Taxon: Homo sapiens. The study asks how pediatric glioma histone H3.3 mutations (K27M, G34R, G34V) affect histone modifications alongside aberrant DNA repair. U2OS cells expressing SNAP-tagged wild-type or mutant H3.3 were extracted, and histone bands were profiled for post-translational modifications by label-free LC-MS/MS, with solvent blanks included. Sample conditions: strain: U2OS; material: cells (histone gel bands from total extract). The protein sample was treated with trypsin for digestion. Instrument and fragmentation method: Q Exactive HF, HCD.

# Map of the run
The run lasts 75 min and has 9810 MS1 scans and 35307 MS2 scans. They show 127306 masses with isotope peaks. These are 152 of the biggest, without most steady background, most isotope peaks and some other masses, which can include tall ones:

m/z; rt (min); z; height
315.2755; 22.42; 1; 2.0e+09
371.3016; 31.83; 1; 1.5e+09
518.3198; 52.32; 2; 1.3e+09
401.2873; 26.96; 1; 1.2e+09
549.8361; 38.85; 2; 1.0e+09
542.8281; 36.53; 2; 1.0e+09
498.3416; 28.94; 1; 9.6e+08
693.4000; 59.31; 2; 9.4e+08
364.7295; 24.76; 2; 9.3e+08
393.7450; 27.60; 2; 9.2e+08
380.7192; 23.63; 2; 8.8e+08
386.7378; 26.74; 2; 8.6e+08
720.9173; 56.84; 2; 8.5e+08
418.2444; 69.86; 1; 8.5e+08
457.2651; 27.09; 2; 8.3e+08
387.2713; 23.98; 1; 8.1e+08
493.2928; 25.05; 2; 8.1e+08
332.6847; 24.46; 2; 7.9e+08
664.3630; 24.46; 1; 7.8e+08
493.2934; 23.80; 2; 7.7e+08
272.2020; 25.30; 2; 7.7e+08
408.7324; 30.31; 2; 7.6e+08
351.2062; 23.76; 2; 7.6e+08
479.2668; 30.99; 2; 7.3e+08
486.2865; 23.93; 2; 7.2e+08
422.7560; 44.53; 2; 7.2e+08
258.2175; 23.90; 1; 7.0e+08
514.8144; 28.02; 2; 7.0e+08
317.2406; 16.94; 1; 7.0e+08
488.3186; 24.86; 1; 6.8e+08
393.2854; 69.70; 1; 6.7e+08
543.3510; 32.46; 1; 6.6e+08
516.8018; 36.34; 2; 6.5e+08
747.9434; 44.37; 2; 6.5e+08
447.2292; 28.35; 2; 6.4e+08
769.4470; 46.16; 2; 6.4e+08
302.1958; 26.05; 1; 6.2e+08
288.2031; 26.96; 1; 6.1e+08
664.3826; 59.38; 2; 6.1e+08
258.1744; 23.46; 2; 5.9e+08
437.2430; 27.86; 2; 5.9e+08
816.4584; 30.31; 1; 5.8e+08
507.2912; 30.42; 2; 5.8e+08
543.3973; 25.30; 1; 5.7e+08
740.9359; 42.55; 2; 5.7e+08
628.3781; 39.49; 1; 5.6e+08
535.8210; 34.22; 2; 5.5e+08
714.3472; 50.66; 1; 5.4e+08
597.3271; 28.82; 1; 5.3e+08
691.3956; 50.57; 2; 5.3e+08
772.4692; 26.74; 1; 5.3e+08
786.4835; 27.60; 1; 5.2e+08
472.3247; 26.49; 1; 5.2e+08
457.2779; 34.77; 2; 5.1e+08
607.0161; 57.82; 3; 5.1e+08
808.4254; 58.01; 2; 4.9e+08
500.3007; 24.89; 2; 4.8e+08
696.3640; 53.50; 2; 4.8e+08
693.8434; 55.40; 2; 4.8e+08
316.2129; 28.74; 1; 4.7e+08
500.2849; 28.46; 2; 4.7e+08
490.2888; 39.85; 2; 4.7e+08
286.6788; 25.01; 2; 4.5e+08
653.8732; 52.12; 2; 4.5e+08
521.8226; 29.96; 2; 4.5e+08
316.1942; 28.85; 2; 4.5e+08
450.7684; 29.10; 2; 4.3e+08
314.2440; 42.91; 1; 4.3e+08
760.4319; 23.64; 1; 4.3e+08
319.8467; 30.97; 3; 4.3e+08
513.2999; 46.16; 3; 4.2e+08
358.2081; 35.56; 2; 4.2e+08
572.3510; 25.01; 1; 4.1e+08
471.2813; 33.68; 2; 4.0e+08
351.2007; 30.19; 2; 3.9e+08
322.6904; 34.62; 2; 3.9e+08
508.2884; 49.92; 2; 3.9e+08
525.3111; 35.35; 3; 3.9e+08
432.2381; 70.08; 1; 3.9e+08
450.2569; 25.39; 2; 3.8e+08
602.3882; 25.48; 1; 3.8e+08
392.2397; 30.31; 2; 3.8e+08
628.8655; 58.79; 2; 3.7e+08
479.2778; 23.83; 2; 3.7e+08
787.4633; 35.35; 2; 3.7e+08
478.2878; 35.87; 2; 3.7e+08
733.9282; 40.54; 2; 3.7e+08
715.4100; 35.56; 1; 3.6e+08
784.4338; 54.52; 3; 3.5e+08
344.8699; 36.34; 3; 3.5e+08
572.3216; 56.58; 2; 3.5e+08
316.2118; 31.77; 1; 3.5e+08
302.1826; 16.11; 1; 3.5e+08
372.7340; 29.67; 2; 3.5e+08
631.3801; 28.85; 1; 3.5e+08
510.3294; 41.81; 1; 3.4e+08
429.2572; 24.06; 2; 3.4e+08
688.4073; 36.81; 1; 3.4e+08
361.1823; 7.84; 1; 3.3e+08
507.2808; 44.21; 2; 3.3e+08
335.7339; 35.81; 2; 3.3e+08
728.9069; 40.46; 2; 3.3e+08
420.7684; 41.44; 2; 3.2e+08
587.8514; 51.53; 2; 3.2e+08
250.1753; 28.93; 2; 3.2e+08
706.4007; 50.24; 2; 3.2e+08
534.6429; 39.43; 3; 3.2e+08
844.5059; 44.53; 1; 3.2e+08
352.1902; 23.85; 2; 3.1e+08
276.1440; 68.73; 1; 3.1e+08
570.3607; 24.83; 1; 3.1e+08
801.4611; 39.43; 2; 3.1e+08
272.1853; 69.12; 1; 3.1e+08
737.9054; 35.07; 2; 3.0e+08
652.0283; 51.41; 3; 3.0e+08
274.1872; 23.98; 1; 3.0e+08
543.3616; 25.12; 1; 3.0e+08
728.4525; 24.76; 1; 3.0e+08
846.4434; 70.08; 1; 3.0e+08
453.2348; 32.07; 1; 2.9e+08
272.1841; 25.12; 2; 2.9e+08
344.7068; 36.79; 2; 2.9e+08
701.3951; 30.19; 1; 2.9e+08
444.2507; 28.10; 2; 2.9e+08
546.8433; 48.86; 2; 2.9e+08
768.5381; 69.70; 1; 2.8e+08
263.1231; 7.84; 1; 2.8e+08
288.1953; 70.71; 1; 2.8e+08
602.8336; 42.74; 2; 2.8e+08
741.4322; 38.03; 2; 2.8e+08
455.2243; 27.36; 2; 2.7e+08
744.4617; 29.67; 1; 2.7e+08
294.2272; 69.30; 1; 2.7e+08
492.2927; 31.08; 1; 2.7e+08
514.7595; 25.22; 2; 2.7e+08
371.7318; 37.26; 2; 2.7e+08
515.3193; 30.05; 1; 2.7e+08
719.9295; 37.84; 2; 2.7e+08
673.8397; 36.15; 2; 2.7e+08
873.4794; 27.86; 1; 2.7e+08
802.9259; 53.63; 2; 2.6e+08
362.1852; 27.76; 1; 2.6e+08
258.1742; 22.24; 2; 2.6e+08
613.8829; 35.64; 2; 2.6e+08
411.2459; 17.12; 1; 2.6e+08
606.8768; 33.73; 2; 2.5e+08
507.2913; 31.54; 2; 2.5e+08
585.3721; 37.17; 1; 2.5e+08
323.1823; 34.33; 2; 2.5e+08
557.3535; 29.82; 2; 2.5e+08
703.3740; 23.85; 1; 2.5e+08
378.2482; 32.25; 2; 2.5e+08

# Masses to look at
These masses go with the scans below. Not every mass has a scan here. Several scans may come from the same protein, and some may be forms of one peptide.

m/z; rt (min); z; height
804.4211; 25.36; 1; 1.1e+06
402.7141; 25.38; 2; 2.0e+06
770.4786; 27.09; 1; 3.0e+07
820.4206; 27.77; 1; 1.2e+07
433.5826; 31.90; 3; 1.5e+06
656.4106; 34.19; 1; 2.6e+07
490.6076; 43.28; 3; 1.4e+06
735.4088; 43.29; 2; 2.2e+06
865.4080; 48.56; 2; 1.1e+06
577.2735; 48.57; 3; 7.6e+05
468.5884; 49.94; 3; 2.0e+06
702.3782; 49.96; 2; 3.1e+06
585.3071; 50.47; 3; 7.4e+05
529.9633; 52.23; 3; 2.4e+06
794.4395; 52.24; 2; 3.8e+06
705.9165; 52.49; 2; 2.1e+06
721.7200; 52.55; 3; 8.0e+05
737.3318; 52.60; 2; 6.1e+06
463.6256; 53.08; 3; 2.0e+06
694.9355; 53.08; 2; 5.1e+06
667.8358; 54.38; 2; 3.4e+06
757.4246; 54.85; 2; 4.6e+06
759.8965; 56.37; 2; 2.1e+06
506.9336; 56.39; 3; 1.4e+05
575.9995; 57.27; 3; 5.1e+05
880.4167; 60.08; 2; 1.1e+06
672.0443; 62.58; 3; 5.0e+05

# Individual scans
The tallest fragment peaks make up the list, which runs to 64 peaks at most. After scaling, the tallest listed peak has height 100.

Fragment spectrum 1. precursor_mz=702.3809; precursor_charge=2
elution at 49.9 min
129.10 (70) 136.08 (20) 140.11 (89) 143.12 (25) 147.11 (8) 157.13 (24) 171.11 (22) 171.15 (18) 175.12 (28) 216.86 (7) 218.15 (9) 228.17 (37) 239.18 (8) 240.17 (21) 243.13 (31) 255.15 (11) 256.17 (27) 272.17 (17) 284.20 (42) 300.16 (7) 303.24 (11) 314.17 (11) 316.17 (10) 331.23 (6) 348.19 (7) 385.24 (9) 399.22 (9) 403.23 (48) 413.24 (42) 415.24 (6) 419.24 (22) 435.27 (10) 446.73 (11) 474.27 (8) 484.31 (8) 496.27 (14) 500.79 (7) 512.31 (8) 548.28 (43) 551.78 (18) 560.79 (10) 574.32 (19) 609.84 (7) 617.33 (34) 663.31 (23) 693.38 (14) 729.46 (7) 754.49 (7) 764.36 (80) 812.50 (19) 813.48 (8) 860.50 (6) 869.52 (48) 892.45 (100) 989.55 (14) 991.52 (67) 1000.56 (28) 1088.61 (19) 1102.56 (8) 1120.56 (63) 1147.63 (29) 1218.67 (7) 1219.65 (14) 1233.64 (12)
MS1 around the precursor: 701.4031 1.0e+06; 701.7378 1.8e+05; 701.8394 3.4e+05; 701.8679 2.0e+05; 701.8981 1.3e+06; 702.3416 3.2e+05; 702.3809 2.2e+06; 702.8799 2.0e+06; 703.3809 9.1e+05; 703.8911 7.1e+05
Annotated peaks:
175.12 y_1 +R
272.17 y_2 +P
419.24 y_3 +F
548.28 y_4 +E
663.31 y_5 +D
764.36 y_6 +T
892.45 y_7 +K
446.73 y_7^2
991.52 y_8 +V
496.27 y_8^2
1120.56 y_9 +E
560.79 y_9^2
1233.64 y_10 +I
617.33 y_10^2
171.11 b_2 +GL
284.20 b_3 +I
413.24 b_4 +E
512.31 b_5 +V
255.15 y_2-17
1102.56 y_9-18
551.78 y_9-18^2
143.12 a_2
385.24 a_4
484.31 a_5
693.38 precursor-18^2
228.17 internal VK
243.13 internal IE
Ranked matches:
1. GLIEVKTDEFPR - 99%
Protein: Acetyl-CoA acetyltransferase, cytosolic (ACAT2, Q9BWD1)

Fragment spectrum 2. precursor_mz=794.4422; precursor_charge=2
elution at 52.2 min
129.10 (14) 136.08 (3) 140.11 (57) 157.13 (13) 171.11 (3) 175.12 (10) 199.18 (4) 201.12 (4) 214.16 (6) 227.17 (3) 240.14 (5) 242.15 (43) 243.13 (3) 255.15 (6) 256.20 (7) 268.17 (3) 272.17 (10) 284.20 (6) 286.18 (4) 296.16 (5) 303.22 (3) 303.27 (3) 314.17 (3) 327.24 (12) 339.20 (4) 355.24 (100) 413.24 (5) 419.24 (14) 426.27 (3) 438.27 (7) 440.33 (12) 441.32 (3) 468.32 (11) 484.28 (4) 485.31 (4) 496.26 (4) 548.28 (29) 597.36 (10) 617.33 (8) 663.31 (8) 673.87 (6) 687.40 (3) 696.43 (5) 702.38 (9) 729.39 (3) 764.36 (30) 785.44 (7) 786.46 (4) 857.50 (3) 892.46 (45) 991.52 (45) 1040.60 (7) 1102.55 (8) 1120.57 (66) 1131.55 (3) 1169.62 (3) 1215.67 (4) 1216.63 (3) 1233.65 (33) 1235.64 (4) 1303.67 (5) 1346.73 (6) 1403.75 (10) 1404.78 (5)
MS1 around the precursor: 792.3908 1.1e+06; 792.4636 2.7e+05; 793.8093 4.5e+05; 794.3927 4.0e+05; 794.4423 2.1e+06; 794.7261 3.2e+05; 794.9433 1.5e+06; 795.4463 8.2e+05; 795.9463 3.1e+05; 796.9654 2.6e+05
Against scan 1, this peptide measures about 184.12 Da heavier. Recurring here: scan 1's y_5, y_6, y_7, y_8, y_8^2, y_9, y_10 and y_10^2. Moved by the same mass: scan 1's b_2 to 355.24 (b_3 here), b_3 to 468.32 (b_4 here), b_4 to 597.36 (b_5 here), b_5 to 696.43 (b_6 here).
Annotated peaks:
175.12 y_1 +R
272.17 y_2 +P
419.24 y_3 +F
548.28 y_4 +E
663.31 y_5 +D
764.36 y_6 +T
892.46 y_7 +K
991.52 y_8 +V
496.26 y_8^2
1120.57 y_9 +E
1233.65 y_10 +I
617.33 y_10^2
1346.73 y_11 +L
673.87 y_11^2
1403.75 y_12 +G
702.38 y_12^2
242.15 b_2 +K[+56.0262]G
355.24 b_3 +L
468.32 b_4 +I
597.36 b_5 +E
696.43 b_6 +V
1040.60 b_9 +KTD
255.15 y_2-17
1102.55 y_9-18
1216.63 y_10-17
157.13 a_1
214.16 a_2
327.24 a_3
440.33 a_4
785.44 precursor-18^2
171.11 internal GL
199.18 internal LI-28
227.17 internal LI
243.13 internal IE
284.20 internal GLI
413.24 internal GLIE
Ranked matches:
1. K[+56.0262]GLIEVKTDEFPR - 90%
Protein: Acetyl-CoA acetyltransferase, cytosolic (ACAT2, Q9BWD1)

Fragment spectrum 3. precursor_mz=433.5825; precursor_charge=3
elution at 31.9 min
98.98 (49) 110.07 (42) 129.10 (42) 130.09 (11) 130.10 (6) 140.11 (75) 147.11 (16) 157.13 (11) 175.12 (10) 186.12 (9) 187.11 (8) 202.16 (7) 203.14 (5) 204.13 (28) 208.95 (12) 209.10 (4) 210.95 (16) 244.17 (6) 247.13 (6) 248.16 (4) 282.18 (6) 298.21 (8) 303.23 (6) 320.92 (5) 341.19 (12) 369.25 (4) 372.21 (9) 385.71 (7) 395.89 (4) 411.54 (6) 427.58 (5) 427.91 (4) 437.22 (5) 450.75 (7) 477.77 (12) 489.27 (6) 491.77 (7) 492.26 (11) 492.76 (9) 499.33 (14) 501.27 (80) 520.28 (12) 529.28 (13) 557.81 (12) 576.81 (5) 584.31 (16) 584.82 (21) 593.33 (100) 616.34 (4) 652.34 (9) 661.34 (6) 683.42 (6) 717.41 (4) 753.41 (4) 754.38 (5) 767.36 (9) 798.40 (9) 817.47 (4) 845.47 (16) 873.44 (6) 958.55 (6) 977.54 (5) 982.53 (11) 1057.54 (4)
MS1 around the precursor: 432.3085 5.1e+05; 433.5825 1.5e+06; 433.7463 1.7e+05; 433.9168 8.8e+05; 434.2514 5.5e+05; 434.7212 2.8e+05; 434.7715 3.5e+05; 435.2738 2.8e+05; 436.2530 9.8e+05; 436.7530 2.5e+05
Annotated peaks:
147.11 y_1 +K
204.13 y_2 +G
341.19 y_3 +H
753.41 y_6 +RQQ
450.75 y_7^2 +F
501.27 y_8^2 +T
593.33 y_9^2 +K[+56.0262]
395.89 y_9^3
298.21 b_2 +IK[+56.0262]
958.55 b_7
576.81 b_9^2 +HG
129.10 y_1-18
130.09 y_1-17
186.12 y_2-18
187.11 y_2-17
492.26 y_8-18^2
492.76 y_8-17^2
584.31 y_9-18^2
584.82 y_9-17^2
427.58 precursor-18^3
427.91 precursor-17^3
110.07 imm H
Ranked matches:
1. IK[+56.0262]TFRQQHGK - 90%
Protein: Citrate synthase, mitochondrial (CS, O75390)

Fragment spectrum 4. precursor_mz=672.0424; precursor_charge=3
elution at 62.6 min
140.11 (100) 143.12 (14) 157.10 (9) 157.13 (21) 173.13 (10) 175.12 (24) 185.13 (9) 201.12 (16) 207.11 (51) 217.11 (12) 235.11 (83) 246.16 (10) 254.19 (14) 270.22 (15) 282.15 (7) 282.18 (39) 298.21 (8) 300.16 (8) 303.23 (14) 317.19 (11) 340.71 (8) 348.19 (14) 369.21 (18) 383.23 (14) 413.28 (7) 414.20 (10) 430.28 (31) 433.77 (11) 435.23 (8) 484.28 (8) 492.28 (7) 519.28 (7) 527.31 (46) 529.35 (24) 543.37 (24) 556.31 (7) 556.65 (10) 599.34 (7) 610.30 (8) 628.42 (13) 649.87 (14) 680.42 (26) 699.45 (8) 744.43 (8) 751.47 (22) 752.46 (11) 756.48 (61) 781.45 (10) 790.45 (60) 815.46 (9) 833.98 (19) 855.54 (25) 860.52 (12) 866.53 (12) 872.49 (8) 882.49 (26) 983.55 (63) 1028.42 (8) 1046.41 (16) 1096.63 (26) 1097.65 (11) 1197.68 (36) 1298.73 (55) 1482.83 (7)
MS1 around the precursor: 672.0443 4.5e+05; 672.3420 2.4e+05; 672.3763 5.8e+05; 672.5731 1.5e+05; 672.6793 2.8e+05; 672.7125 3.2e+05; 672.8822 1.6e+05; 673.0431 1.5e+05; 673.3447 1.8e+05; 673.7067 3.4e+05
Annotated peaks:
175.12 y_1 +R
246.16 y_2 +A
317.19 y_3 +A
430.28 y_4 +L
543.37 y_5 +L
680.42 y_6 +H
340.71 y_6^2
882.49 y_8 +MA
983.55 y_9 +T
492.28 y_9^2
1096.63 y_10 +I
1197.68 y_11 +T
599.34 y_11^2
1298.73 y_12 +T
649.87 y_12^2
790.45 y_14^2 +PK[+56.0262]
833.98 y_15^2 +S
556.31 y_15^3
235.11 b_2 +YA
348.19 b_3 +L
435.23 b_4 +S
781.45 y_14-18^2
207.11 a_2
157.13 internal AL-28
173.13 internal LS-28
185.13 internal AL
201.12 internal LS
254.19 internal PK[+56.0262]-28
282.18 internal PK[+56.0262]
298.21 internal LLA
383.23 internal PK[+56.0262]T
484.28 internal PK[+56.0262]TT
556.65 y_15^3 isotope
Ranked matches:
1. YALSPK[+56.0262]TTITMAHLLAAR - 90%
Protein: Protein FAM98B (FAM98B, Q52LJ0)

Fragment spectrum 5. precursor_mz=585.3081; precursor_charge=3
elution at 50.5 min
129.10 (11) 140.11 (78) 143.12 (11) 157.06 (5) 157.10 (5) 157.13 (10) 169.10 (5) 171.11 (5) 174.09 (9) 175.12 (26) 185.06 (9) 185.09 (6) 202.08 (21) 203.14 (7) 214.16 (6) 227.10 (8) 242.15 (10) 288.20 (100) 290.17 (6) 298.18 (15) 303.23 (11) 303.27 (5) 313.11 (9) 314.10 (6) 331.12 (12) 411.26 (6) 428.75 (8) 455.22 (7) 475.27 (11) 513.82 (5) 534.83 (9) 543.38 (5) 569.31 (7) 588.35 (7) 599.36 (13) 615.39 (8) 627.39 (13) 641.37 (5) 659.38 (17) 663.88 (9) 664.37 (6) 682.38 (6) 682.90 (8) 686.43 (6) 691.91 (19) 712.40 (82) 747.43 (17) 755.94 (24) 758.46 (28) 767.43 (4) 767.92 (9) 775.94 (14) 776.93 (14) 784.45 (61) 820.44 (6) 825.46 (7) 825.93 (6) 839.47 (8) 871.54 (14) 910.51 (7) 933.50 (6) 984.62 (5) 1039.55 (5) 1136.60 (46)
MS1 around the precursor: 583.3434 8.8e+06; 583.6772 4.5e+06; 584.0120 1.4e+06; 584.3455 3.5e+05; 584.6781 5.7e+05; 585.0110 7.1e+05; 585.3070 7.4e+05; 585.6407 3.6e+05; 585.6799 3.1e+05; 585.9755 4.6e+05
Annotated peaks:
175.12 y_1 +R
288.20 y_2 +I
428.75 y_7^2
534.83 y_9^2 +VI
599.36 y_10^2 +E
663.88 y_11^2 +E
712.40 y_12^2 +P
475.27 y_12^3
776.93 y_13^2 +E
820.44 y_14^2 +S
202.08 b_2 +NS
331.12 b_3 +E
839.47 y_7-17
767.92 y_13-18^2
185.06 b_2-17
313.11 b_3-18
314.10 b_3-17
174.09 a_2
298.18 internal IPS
455.22 internal PEEV
569.31 internal PSRLD
Ranked matches:
1. NSEPEEVIPSRLDIR - 99%
Protein: Tyrosine--tRNA ligase, cytoplasmic (YARS1, P54577)

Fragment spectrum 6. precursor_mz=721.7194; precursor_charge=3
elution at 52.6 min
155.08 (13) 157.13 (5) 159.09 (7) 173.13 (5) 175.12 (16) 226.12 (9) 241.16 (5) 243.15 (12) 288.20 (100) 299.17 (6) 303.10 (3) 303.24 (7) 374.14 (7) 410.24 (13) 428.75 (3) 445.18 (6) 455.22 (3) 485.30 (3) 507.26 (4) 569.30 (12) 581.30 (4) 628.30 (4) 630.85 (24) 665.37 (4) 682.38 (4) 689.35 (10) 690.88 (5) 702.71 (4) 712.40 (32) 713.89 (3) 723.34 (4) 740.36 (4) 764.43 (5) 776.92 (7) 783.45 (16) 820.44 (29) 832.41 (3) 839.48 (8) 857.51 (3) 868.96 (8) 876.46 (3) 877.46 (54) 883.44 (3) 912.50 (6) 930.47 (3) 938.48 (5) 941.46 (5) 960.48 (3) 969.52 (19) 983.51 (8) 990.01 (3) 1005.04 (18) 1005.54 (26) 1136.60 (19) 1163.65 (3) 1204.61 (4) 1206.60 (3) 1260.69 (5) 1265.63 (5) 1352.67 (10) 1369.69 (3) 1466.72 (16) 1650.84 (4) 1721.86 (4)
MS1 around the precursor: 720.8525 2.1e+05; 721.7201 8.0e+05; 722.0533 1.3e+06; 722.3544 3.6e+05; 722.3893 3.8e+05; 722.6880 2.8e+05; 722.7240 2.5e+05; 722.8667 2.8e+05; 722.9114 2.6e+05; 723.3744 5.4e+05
Relative to scan 5, this peptide measures about 409.23 Da heavier. Shared peaks include scan 5's y_1, y_2, y_7^2, y_12^2, y_13^2 and y_14^2. Moved by the same mass: scan 5's b_3 to 740.36 (b_7 here).
Annotated peaks:
175.12 y_1 +R
288.20 y_2 +I
428.75 y_7^2
485.30 y_8^2 +I
712.40 y_12^2
776.92 y_13^2 +E
820.44 y_14^2 +S
877.46 y_15^2 +N
969.52 y_16^2 +K[+56.0262]
1005.04 y_17^2 +A
702.71 y_18^3 +P
155.08 b_2 +GP
226.12 b_3 +A
410.24 b_4 +K[+56.0262]
740.36 b_7 +NSE
938.48 b_17^2
839.48 y_7-17
868.96 y_15-17^2
507.26 b_5-17
299.17 internal K[+56.0262]N
455.22 internal PEEV
569.30 internal PSRLD
1005.54 y_17^2 isotope
Ranked matches:
1. GPAK[+56.0262]NSEPEEVIPSRLDIR - 90%
Protein: Tyrosine--tRNA ligase, cytoplasmic (YARS1, P54577)

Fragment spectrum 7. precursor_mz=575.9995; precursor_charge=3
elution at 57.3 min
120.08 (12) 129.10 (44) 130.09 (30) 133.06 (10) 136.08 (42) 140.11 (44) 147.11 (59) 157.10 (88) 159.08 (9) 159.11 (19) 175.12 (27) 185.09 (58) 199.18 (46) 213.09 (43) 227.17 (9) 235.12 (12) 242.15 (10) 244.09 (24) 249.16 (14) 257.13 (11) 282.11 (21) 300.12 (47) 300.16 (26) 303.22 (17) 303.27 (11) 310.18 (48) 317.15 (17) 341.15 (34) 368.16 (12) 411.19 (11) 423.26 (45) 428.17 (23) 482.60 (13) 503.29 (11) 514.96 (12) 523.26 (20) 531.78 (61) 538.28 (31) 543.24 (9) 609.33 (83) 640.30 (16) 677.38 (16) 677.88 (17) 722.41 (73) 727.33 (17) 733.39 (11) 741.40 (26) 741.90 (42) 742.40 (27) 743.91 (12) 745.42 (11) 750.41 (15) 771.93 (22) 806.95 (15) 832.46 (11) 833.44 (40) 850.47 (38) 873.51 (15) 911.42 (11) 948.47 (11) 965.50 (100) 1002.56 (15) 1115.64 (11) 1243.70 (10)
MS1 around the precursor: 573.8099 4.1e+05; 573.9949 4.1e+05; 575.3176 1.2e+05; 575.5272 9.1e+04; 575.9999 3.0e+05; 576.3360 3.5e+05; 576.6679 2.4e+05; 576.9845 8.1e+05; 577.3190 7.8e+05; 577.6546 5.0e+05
Annotated peaks:
175.12 y_1 +R
503.29 y_4 +NTL
745.42 y_6 +EL
873.51 y_7 +K
1002.56 y_8 +E
1115.64 y_9 +L
1243.70 y_10 +Q
750.41 y_12^2 +QQ
806.95 y_13^2 +I
227.17 b_2 +LI
677.38 y_11-18^2
677.88 y_11-17^2
741.40 y_12-18^2
741.90 y_12-17^2
199.18 a_2
Ranked matches:
1. LIQQQLEKELNTLR - 99%
Protein: Signal recognition particle receptor subunit beta (SRPRB, Q9Y5M8)

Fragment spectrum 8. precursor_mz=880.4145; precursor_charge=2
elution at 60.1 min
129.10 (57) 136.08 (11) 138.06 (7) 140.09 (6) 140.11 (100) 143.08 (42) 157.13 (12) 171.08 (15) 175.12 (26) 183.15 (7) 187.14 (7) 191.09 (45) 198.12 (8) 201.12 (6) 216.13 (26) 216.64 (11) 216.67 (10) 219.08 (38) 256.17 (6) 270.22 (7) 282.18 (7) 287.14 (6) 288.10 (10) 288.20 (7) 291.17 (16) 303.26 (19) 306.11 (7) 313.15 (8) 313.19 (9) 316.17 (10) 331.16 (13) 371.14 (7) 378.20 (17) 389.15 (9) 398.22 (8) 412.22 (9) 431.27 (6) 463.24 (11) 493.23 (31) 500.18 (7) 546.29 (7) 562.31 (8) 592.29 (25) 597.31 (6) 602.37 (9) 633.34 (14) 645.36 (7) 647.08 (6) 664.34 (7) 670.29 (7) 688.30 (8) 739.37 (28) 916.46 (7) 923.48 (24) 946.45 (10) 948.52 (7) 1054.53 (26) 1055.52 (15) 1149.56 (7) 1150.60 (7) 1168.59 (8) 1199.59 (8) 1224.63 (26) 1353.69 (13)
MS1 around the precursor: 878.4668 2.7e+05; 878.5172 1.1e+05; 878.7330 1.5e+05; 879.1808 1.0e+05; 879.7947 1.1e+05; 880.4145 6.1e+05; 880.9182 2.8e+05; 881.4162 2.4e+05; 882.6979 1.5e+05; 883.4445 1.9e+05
Annotated peaks:
291.17 y_3 +KSG
378.20 y_4 +S
493.23 y_5 +D
592.29 y_6 +V
739.37 y_7 +F
923.48 y_8 +K[+56.0262]
1054.53 y_9 +M
1224.63 y_11 +GL
1353.69 y_12 +E
219.08 b_2 +SM
306.11 b_3 +S
288.10 b_3-18
389.15 b_4-18
688.30 b_7-18
191.09 a_2
313.15 internal DSK-18
331.16 internal DSK
431.27 internal K[+56.0262]FV
463.24 internal MK[+56.0262]F
546.29 internal K[+56.0262]FVD
562.31 internal MK[+56.0262]FV
Ranked matches:
1. SMSTEGLMK[+56.0262]FVDSKSG - 90%
Protein: Citrate synthase, mitochondrial (CS, O75390)

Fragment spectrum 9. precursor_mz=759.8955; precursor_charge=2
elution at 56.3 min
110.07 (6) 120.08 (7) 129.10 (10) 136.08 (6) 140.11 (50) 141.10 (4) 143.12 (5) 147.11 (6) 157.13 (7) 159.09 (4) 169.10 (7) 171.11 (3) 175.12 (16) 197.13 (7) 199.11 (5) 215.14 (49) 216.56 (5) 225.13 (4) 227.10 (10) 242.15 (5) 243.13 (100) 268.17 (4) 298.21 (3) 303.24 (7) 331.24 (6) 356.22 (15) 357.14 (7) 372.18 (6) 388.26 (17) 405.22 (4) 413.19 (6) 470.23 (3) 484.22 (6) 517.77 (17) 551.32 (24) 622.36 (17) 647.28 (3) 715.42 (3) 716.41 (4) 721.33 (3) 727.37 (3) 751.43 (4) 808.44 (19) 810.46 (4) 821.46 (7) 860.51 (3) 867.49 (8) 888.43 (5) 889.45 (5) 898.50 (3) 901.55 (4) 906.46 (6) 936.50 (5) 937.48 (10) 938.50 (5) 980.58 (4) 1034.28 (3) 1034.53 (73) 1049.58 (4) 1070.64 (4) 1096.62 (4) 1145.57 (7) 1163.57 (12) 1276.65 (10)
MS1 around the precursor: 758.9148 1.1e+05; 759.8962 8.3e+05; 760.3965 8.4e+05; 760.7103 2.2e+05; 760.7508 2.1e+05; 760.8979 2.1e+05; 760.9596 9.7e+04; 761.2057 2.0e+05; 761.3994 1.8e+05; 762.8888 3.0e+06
Annotated peaks:
147.11 y_1 +K
331.24 y_2 +K[+56.0262]
388.26 y_3 +G
551.32 y_4 +Y
622.36 y_5 +A
808.44 y_6 +W
937.48 y_7 +E
1034.53 y_8 +P
517.77 y_8^2
1163.57 y_9 +E
1276.65 y_10 +I
243.13 b_2 +LE
356.22 b_3 +I
129.10 y_1-18
1145.57 y_9-18
225.13 b_2-18
215.14 a_2
199.11 internal EP-28
227.10 internal EP
242.15 internal GK[+56.0262]
372.18 internal EIE
405.22 internal YGK[+56.0262]
413.19 internal PEW
484.22 internal PEWA
647.28 internal PEWAY
136.08 imm Y
159.09 imm W
Ranked matches:
1. LEIEPEWAYGK[+56.0262]K - 90%
Protein: Peptidyl-prolyl cis-trans isomerase FKBP3 (FKBP3, Q00688)

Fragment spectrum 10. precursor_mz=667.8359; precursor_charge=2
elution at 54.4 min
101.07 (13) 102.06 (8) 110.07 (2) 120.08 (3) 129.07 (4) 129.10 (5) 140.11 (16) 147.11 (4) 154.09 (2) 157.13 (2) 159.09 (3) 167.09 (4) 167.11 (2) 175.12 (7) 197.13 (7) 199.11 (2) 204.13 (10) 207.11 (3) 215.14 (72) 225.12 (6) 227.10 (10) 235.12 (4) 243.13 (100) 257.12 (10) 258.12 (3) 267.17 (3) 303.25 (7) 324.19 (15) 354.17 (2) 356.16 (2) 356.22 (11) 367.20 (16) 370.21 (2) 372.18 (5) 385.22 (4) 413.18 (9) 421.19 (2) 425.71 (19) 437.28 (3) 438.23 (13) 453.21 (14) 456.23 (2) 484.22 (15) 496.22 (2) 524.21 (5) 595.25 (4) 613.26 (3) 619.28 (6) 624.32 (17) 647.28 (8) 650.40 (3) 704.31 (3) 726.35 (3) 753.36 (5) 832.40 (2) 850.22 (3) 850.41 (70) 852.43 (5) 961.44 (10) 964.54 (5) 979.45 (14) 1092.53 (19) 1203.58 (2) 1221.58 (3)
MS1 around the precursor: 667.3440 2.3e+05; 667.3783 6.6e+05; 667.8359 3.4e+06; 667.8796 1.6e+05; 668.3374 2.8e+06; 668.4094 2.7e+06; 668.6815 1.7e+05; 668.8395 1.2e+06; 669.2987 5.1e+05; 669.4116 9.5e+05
Against scan 9, this peptide measures about 184.12 Da lighter. The peaks in common include that scan's b_2, b_3 and y_1. Moved by the same mass: scan 9's y_3 to 204.13 (y_2 here), y_4 to 367.20 (y_3 here), y_5 to 438.23 (y_4 here), y_6 to 624.32 (y_5 here), y_7 to 753.36 (y_6 here).
Annotated peaks:
147.11 y_1 +K
204.13 y_2 +G
367.20 y_3 +Y
438.23 y_4 +A
624.32 y_5 +W
753.36 y_6 +E
850.41 y_7 +P
425.71 y_7^2
979.45 y_8 +E
1092.53 y_9 +I
1221.58 y_10 +E
243.13 b_2 +LE
356.22 b_3 +I
129.10 y_1-18
832.40 y_7-18
961.44 y_8-18
225.12 b_2-18
215.14 a_2
199.11 internal EP-28
227.10 internal EP
258.12 internal WA
354.17 internal EIE-18
372.18 internal EIE
413.18 internal PEW
421.19 internal WAY
484.22 internal PEWA
647.28 internal PEWAY
704.31 internal PEWAYG
102.06 imm E
159.09 imm W
Ranked matches:
1. LEIEPEWAYGK - 99%
Protein: Peptidyl-prolyl cis-trans isomerase FKBP3 (FKBP3, Q00688)

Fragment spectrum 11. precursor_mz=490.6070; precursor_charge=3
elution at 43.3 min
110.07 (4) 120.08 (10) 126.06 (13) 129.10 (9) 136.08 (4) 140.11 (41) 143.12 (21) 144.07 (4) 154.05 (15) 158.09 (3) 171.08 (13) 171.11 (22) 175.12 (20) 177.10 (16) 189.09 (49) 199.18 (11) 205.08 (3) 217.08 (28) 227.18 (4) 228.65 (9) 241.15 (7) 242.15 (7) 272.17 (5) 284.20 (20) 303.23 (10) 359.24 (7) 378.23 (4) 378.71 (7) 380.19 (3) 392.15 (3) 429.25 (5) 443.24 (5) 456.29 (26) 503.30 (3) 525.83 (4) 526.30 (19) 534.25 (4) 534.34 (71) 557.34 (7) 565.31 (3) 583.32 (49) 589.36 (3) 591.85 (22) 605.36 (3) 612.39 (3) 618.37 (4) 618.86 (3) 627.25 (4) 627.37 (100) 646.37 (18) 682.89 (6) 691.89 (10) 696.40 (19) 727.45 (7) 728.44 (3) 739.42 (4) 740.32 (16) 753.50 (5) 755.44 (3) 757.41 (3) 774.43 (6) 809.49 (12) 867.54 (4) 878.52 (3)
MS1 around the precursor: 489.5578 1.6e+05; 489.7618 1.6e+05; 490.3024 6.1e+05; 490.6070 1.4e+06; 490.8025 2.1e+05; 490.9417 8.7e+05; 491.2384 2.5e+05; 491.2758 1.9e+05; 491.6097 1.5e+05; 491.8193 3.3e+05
Annotated peaks:
175.12 y_1 +R
359.24 y_3 +LA
456.29 y_4 +P
228.65 y_4^2
557.34 y_5 +T
727.45 y_7 +GL
534.34 y_9^2 +K[+56.0262]R
591.85 y_10^2 +D
627.37 y_11^2 +A
691.89 y_12^2 +E
217.08 b_2 +SE
158.09 y_1-17
618.37 y_11-18^2
618.86 y_11-17^2
682.89 y_12-18^2
189.09 a_2
143.12 internal GL-28
171.11 internal GL
Ranked matches:
1. SEADK[+56.0262]RGLTPLAR - 85%
2. another sequence or form - 15%
Protein: Acetyl-CoA acetyltransferase, cytosolic (ACAT2, Q9BWD1)

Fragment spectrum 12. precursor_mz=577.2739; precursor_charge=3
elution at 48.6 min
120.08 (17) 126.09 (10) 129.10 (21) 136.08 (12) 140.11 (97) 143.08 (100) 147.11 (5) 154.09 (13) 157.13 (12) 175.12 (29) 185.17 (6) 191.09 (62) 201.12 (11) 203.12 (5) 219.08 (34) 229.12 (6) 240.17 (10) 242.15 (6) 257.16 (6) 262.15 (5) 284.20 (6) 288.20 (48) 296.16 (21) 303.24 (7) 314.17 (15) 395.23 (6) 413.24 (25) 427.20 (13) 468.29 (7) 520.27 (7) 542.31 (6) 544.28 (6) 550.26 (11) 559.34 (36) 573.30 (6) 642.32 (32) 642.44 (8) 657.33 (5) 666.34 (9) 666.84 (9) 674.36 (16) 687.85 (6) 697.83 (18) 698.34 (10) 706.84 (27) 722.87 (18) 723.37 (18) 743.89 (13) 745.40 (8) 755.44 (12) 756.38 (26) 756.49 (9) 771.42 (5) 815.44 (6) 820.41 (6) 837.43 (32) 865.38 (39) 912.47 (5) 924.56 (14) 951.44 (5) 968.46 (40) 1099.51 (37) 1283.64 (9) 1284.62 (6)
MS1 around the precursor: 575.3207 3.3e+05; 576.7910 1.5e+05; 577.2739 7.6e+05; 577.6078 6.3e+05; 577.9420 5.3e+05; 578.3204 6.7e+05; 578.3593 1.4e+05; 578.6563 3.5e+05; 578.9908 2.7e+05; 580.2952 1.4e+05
Annotated peaks:
147.11 y_1 +K
559.34 y_4 +QRQ
674.36 y_5 +D
837.43 y_6 +Y
968.46 y_7 +M
1099.51 y_8 +M
550.26 y_8^2
1283.64 y_9 +K[+56.0262]
642.32 y_9^2
706.84 y_10^2 +E
756.38 y_11^2 +V
219.08 b_2 +SM
129.10 y_1-18
257.16 y_2-18
542.31 y_4-17
657.33 y_5-17
951.44 y_7-17
697.83 y_10-18^2
191.09 a_2
395.23 internal VEK[+56.0262]-18
413.24 internal VEK[+56.0262]
544.28 internal MVEK[+56.0262]
136.08 imm Y
Ranked matches:
1. SMVEK[+56.0262]MMYDQRQK - 90%
Protein: Nuclear migration protein nudC (NUDC, Q9Y266)

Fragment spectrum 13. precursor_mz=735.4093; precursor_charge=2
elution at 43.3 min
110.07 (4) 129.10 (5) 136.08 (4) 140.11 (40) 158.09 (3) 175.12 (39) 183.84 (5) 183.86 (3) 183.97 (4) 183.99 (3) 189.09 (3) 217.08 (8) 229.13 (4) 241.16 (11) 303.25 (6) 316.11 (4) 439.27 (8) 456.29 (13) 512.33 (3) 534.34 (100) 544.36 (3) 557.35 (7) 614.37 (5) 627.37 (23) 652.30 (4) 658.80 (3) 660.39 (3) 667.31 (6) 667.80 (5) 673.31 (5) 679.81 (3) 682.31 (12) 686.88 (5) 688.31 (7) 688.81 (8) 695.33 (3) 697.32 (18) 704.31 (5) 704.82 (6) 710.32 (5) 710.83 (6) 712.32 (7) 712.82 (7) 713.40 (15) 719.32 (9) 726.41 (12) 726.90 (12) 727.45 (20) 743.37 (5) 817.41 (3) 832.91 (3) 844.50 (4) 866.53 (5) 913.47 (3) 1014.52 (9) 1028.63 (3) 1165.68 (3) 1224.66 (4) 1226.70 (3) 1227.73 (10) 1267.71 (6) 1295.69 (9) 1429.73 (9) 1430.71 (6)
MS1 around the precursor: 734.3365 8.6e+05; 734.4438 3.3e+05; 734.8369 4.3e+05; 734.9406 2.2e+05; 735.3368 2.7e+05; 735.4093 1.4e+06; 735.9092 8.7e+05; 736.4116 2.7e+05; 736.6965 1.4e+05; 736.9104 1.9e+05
Same neutral mass as scan 11, at another charge and at about the same time. Shared peaks include scan 11's b_2, y_1, y_4, y_5, y_7, y_9^2 and y_11^2.
Annotated peaks:
175.12 y_1 +R
456.29 y_4 +PLA
557.35 y_5 +T
727.45 y_7 +GL
534.34 y_9^2 +K[+56.0262]R
627.37 y_11^2 +AD
217.08 b_2 +SE
743.37 b_6
913.47 b_8 +GL
1014.52 b_9 +T
1224.66 b_11 +PL
1295.69 b_12 +A
158.09 y_1-17
229.13 y_2-17
439.27 y_4-17
866.53 y_8-17
1165.68 y_10-17
189.09 a_2
1267.71 a_12
726.41 precursor-18^2
316.11 internal EAD
Ranked matches:
1. SEADK[+56.0262]RGLTPLAR - 90%
Protein: Acetyl-CoA acetyltransferase, cytosolic (ACAT2, Q9BWD1)

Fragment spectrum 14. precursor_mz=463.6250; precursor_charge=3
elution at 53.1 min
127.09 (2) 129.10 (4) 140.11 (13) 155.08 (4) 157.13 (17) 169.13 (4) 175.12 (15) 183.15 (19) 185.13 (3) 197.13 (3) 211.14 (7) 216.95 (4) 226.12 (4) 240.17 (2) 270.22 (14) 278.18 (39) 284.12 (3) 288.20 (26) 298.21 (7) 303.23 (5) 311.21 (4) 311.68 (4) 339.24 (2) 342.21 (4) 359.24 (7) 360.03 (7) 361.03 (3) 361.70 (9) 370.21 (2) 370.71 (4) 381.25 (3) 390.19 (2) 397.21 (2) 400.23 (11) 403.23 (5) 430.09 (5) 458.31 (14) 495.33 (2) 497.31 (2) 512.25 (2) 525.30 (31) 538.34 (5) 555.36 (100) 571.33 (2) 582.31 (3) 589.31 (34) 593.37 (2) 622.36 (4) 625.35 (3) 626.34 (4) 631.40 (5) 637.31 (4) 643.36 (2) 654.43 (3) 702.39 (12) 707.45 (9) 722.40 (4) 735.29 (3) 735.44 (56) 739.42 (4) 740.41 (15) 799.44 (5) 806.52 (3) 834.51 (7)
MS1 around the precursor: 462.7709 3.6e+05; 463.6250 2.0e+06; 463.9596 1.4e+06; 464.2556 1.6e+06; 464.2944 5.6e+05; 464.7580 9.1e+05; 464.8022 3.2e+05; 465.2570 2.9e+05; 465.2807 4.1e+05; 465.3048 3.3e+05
Annotated peaks:
175.12 y_1 +R
359.24 y_2 +K[+56.0262]
458.31 y_3 +V
555.36 y_4 +P
278.18 y_4^2
654.43 y_5 +V
525.30 b_5
622.36 b_6 +P
311.68 b_6^2
735.44 b_7 +L
834.51 b_8 +V
342.21 y_2-17
538.34 y_4-17
593.37 y_10-18^2
497.31 a_5
707.45 a_7
806.52 a_8
127.09 internal GP-28
155.08 internal GP
169.13 internal VP-28
183.15 internal LP-28
197.13 internal VP
211.14 internal LP
284.12 internal GPE
381.25 internal PVK[+56.0262]
397.21 internal GPEL
Ranked matches:
1. KGPELPLVPVK[+56.0262]R - 90%
Protein: U5 small nuclear ribonucleoprotein 40 kDa protein (SNRNP40, Q96DI7)

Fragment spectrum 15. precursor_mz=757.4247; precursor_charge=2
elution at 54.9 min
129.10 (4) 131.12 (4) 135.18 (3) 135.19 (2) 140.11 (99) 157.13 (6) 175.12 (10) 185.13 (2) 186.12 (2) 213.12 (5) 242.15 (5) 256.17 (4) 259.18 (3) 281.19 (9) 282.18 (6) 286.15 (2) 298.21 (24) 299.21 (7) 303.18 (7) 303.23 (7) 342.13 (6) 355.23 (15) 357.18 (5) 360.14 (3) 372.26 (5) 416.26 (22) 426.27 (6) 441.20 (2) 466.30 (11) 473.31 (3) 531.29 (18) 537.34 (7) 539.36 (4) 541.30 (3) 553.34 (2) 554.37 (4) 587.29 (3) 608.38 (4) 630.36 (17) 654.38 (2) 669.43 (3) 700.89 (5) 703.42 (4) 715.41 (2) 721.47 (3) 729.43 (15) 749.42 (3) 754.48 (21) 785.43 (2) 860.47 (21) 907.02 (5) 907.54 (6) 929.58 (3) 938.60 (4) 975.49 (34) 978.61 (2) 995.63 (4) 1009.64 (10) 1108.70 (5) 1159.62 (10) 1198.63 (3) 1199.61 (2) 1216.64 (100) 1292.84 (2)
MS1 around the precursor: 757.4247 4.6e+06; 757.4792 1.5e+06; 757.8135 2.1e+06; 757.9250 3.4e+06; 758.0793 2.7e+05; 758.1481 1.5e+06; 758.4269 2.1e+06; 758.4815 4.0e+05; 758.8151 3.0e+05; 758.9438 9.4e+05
Annotated peaks:
175.12 y_1 +R
303.18 y_2 +Q
416.26 y_3 +I
531.29 y_4 +D
630.36 y_5 +V
729.43 y_6 +V
860.47 y_7 +M
975.49 y_8 +D
1159.62 y_9 +K[+56.0262]
1216.64 y_10 +G
700.89 y_11^2 +K[+56.0262]
298.21 b_2 +LK[+56.0262]
355.23 b_3 +G
539.36 b_4 +K[+56.0262]
654.38 b_5 +D
785.43 b_6 +M
286.15 y_2-17
1198.63 y_10-18
1199.61 y_10-17
281.19 b_2-17
242.15 internal K[+56.0262]G
357.18 internal GK[+56.0262]D
426.27 internal K[+56.0262]GK[+56.0262]
541.30 internal K[+56.0262]GK[+56.0262]D
Ranked matches:
1. LK[+56.0262]GK[+56.0262]DMVVDIQR - 90%
Protein: Nuclear migration protein nudC (NUDC, Q9Y266)

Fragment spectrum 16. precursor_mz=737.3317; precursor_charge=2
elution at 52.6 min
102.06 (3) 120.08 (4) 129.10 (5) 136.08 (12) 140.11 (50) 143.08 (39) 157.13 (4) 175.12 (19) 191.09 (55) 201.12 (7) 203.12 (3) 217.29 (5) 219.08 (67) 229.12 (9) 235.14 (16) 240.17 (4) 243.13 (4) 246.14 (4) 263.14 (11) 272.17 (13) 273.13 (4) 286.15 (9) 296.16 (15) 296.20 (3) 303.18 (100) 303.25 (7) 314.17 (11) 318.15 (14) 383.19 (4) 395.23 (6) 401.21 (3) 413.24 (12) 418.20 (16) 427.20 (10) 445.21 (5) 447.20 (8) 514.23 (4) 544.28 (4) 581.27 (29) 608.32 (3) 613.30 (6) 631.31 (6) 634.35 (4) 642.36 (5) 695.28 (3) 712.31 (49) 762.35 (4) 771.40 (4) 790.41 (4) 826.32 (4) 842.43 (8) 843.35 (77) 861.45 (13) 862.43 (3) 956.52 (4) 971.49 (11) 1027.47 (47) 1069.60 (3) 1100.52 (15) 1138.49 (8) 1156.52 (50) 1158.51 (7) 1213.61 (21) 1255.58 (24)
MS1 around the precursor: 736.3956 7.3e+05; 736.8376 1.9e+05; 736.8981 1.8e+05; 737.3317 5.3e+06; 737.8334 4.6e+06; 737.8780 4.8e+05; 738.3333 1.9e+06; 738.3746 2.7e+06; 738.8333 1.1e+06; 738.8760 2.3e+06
Compared with scan 12, the neutral mass is about 256.15 Da lighter. Shared peaks include scan 12's b_2. Moved by the same mass: scan 12's y_4 to 303.18 (y_2 here), y_5 to 418.20 (y_3 here), y_6 to 581.27 (y_4 here), y_7 to 712.31 (y_5 here), y_8 to 843.35 (y_6 here).
Annotated peaks:
175.12 y_1 +R
303.18 y_2 +Q
418.20 y_3 +D
581.27 y_4 +Y
712.31 y_5 +M
843.35 y_6 +M
1027.47 y_7 +K[+56.0262]
1156.52 y_8 +E
1255.58 y_9 +V
219.08 b_2 +SM
318.15 b_3 +V
447.20 b_4 +E
631.31 b_5 +K[+56.0262]
762.35 b_6 +M
286.15 y_2-17
695.28 y_5-17
826.32 y_6-17
613.30 b_5-18
191.09 a_2
201.12 internal VE-28
229.12 internal VE
296.16 internal EK[+56.0262]-18
314.17 internal EK[+56.0262]
395.23 internal VEK[+56.0262]-18
413.24 internal VEK[+56.0262]
427.20 internal EK[+56.0262]M-18
445.21 internal EK[+56.0262]M
544.28 internal MVEK[+56.0262]
102.06 imm E
136.08 imm Y
Ranked matches:
1. SMVEK[+56.0262]MMYDQR - 90%
Protein: Nuclear migration protein nudC (NUDC, Q9Y266)

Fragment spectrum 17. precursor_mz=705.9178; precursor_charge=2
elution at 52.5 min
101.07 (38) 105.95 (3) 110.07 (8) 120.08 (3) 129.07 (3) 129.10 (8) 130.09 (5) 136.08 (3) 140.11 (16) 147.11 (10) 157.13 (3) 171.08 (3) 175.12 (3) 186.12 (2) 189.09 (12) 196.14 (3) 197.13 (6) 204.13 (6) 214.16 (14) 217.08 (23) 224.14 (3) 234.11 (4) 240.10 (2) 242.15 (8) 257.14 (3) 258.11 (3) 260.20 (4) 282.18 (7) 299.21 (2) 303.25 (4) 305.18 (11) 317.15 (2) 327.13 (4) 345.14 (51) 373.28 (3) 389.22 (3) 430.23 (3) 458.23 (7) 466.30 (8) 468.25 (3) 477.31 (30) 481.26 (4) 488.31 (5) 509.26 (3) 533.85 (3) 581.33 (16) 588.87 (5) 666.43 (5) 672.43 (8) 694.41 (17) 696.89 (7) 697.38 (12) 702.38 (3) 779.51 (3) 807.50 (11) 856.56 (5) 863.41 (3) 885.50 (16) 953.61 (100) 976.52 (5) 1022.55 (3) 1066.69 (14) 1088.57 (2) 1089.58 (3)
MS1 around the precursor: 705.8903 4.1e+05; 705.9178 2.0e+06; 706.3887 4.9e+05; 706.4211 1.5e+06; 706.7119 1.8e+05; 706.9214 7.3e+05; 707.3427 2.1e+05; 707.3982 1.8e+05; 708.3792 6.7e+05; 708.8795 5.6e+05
Annotated peaks:
147.11 y_1 +K
260.20 y_2 +I
373.28 y_3 +I
488.31 y_4 +D
672.43 y_5 +K[+56.0262]
856.56 y_6 +K[+56.0262]
953.61 y_7 +P
477.31 y_7^2
1066.69 y_8 +L
533.85 y_8^2
217.08 b_2 +SE
345.14 b_3 +Q
458.23 b_4 +L
129.10 y_1-18
130.09 y_1-17
588.87 y_9-18^2
327.13 b_3-18
189.09 a_2
317.15 a_3
430.23 a_4
214.16 internal QL-28
240.10 internal EQ-18
242.15 internal QL
258.11 internal EQ
282.18 internal PK[+56.0262]
466.30 internal PK[+56.0262]K[+56.0262]
468.25 internal EQLP
581.33 internal PK[+56.0262]K[+56.0262]D
694.41 internal PK[+56.0262]K[+56.0262]DI
807.50 internal PK[+56.0262]K[+56.0262]DII
101.07 imm Q
Ranked matches:
1. SEQLPK[+56.0262]K[+56.0262]DIIK - 90%
Protein: Peptidyl-prolyl cis-trans isomerase FKBP3 (FKBP3, Q00688)

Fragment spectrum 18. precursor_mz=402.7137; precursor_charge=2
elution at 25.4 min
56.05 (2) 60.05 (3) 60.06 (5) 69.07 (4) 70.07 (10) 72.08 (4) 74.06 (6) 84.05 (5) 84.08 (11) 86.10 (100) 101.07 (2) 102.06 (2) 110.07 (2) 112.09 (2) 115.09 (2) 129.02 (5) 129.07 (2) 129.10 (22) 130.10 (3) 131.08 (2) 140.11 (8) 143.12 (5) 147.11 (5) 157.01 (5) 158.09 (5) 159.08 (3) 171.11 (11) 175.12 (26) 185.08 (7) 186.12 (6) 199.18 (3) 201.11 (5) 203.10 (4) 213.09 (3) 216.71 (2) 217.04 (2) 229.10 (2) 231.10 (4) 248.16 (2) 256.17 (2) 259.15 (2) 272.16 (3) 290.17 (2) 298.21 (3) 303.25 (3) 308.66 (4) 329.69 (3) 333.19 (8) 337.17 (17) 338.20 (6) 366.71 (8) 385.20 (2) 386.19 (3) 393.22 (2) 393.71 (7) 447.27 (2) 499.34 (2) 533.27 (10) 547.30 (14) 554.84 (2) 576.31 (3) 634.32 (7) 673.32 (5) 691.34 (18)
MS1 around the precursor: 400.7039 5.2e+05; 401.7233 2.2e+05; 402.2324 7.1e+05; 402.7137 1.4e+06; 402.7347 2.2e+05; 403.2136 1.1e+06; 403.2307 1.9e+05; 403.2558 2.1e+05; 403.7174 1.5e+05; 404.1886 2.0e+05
Annotated peaks:
175.12 y_1 +R
333.19 y_3 +GT
533.27 y_5 +EA
634.32 y_6 +T
691.34 y_7 +G
171.11 b_2 +IG
272.16 b_3 +T
158.09 y_1-17
308.66 y_6-18^2
673.32 y_7-18
337.17 y_7-18^2
143.12 a_2
393.71 precursor-18^2
101.07 internal AG-28
129.07 internal AG
131.08 internal GT-28
159.08 internal GT
203.10 internal TE-28
213.09 internal TE-18
231.10 internal TE
74.06 imm T
84.05 imm E-18
86.10 imm L/I
102.06 imm E
112.09 imm R-17
Ranked matches:
1. IGTEAGTR - 98%
Protein: Armadillo repeat-containing X-linked protein 3 (ARMCX3, Q9UH62)

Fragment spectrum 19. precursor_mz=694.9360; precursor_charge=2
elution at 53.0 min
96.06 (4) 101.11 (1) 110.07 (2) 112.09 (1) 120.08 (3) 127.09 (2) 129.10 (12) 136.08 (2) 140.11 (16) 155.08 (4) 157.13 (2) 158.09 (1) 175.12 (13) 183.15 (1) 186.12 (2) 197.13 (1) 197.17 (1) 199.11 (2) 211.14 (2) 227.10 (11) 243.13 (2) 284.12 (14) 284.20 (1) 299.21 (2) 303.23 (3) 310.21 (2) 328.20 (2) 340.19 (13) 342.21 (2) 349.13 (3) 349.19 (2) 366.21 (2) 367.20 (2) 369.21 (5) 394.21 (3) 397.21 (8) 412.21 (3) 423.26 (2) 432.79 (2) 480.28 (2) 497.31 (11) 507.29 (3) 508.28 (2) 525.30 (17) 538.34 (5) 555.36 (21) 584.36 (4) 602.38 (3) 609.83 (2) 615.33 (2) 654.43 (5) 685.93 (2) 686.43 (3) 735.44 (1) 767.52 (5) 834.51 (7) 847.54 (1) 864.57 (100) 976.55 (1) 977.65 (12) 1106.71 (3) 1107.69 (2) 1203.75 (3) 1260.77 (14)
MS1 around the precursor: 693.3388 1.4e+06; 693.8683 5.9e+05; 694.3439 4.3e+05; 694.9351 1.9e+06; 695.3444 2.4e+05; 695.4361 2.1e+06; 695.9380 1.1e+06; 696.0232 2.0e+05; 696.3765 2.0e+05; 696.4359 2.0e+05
The same neutral mass as scan 14, at another charge and at about the same time. Recurring here: scan 14's b_5, b_7, b_8, y_1, y_4 and y_5.
Annotated peaks:
175.12 y_1 +R
555.36 y_4 +PVK[+56.0262]
654.43 y_5 +V
767.52 y_6 +L
864.57 y_7 +P
432.79 y_7^2
977.65 y_8 +L
1203.75 y_10 +PE
602.38 y_10^2
1260.77 y_11 +G
186.12 b_2 +KG
525.30 b_5 +PEL
735.44 b_7 +PL
834.51 b_8 +V
158.09 y_1-17
342.21 y_2-17
538.34 y_4-17
847.54 y_7-17
394.21 b_4-18
507.29 b_5-18
508.28 b_5-17
101.11 a_1
497.31 a_5
685.93 precursor-18^2
686.43 precursor-17^2
127.09 internal GP-28
155.08 internal GP
183.15 internal LP-28
197.13 internal VP
199.11 internal PE-28
211.14 internal LP
227.10 internal PE
243.13 internal EL
284.12 internal GPE
284.20 internal VK[+56.0262]
310.21 internal PLV
340.19 internal PEL
397.21 internal GPEL
112.09 imm R-17
Ranked matches:
1. KGPELPLVPVK[+56.0262]R - 90%
Protein: U5 small nuclear ribonucleoprotein 40 kDa protein (SNRNP40, Q96DI7)

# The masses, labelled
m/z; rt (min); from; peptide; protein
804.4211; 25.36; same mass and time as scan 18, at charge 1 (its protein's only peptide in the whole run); IGTEAGTR; ARMCX3 (rests on one peptide)
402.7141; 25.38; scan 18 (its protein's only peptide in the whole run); IGTEAGTR; ARMCX3 (rests on one peptide)
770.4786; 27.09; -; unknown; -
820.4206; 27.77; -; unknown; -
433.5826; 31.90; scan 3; IK[+56.0262]TFRQQHGK; CS
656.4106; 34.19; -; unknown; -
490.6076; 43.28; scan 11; SEADK[+56.0262]RGLTPLAR; ACAT2
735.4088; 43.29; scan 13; SEADK[+56.0262]RGLTPLAR; ACAT2
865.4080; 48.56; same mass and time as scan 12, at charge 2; SMVEK[+56.0262]MMYDQRQK; NUDC
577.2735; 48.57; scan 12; SMVEK[+56.0262]MMYDQRQK; NUDC
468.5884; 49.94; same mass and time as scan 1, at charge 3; GLIEVKTDEFPR; ACAT2
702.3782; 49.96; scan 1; GLIEVKTDEFPR; ACAT2
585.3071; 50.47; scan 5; NSEPEEVIPSRLDIR; YARS1
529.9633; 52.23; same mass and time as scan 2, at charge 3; K[+56.0262]GLIEVKTDEFPR; ACAT2
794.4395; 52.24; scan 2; K[+56.0262]GLIEVKTDEFPR; ACAT2
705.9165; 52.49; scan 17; SEQLPK[+56.0262]K[+56.0262]DIIK; FKBP3
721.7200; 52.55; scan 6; GPAK[+56.0262]NSEPEEVIPSRLDIR; YARS1
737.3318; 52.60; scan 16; SMVEK[+56.0262]MMYDQR; NUDC
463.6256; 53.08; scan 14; KGPELPLVPVK[+56.0262]R; SNRNP40
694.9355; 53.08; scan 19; KGPELPLVPVK[+56.0262]R; SNRNP40
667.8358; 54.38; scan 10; LEIEPEWAYGK; FKBP3
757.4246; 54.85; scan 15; LK[+56.0262]GK[+56.0262]DMVVDIQR; NUDC
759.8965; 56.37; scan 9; LEIEPEWAYGK[+56.0262]K; FKBP3
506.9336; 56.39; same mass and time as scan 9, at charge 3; LEIEPEWAYGK[+56.0262]K; FKBP3
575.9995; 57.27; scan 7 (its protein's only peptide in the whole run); LIQQQLEKELNTLR; SRPRB (rests on one peptide)
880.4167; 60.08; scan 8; SMSTEGLMK[+56.0262]FVDSKSG; CS
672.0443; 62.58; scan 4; YALSPK[+56.0262]TTITMAHLLAAR; FAM98B

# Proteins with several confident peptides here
- Scans 1, 2, 11 and 13: 3 peptides of Acetyl-CoA acetyltransferase, cytosolic (ACAT2, Q9BWD1). These scans cover residues 211-223 and 267-279 of its 397 residues.
- Scans 3 and 8: 2 peptides of Citrate synthase, mitochondrial (CS, O75390). These scans cover residues 48-57 and 451-466 of its 466 residues.
- Scans 5 and 6: 2 peptides of Tyrosine--tRNA ligase, cytoplasmic (YARS1, P54577). These scans cover residues 353-371 of its 528 residues.
- Scans 9, 10 and 17: 3 peptides of Peptidyl-prolyl cis-trans isomerase FKBP3 (FKBP3, Q00688). These scans cover residues 17-27 and 190-201 of its 224 residues.
- Scans 12, 15 and 16: 3 peptides of Nuclear migration protein nudC (NUDC, Q9Y266). These scans cover residues 193-204 and 285-297 of its 331 residues.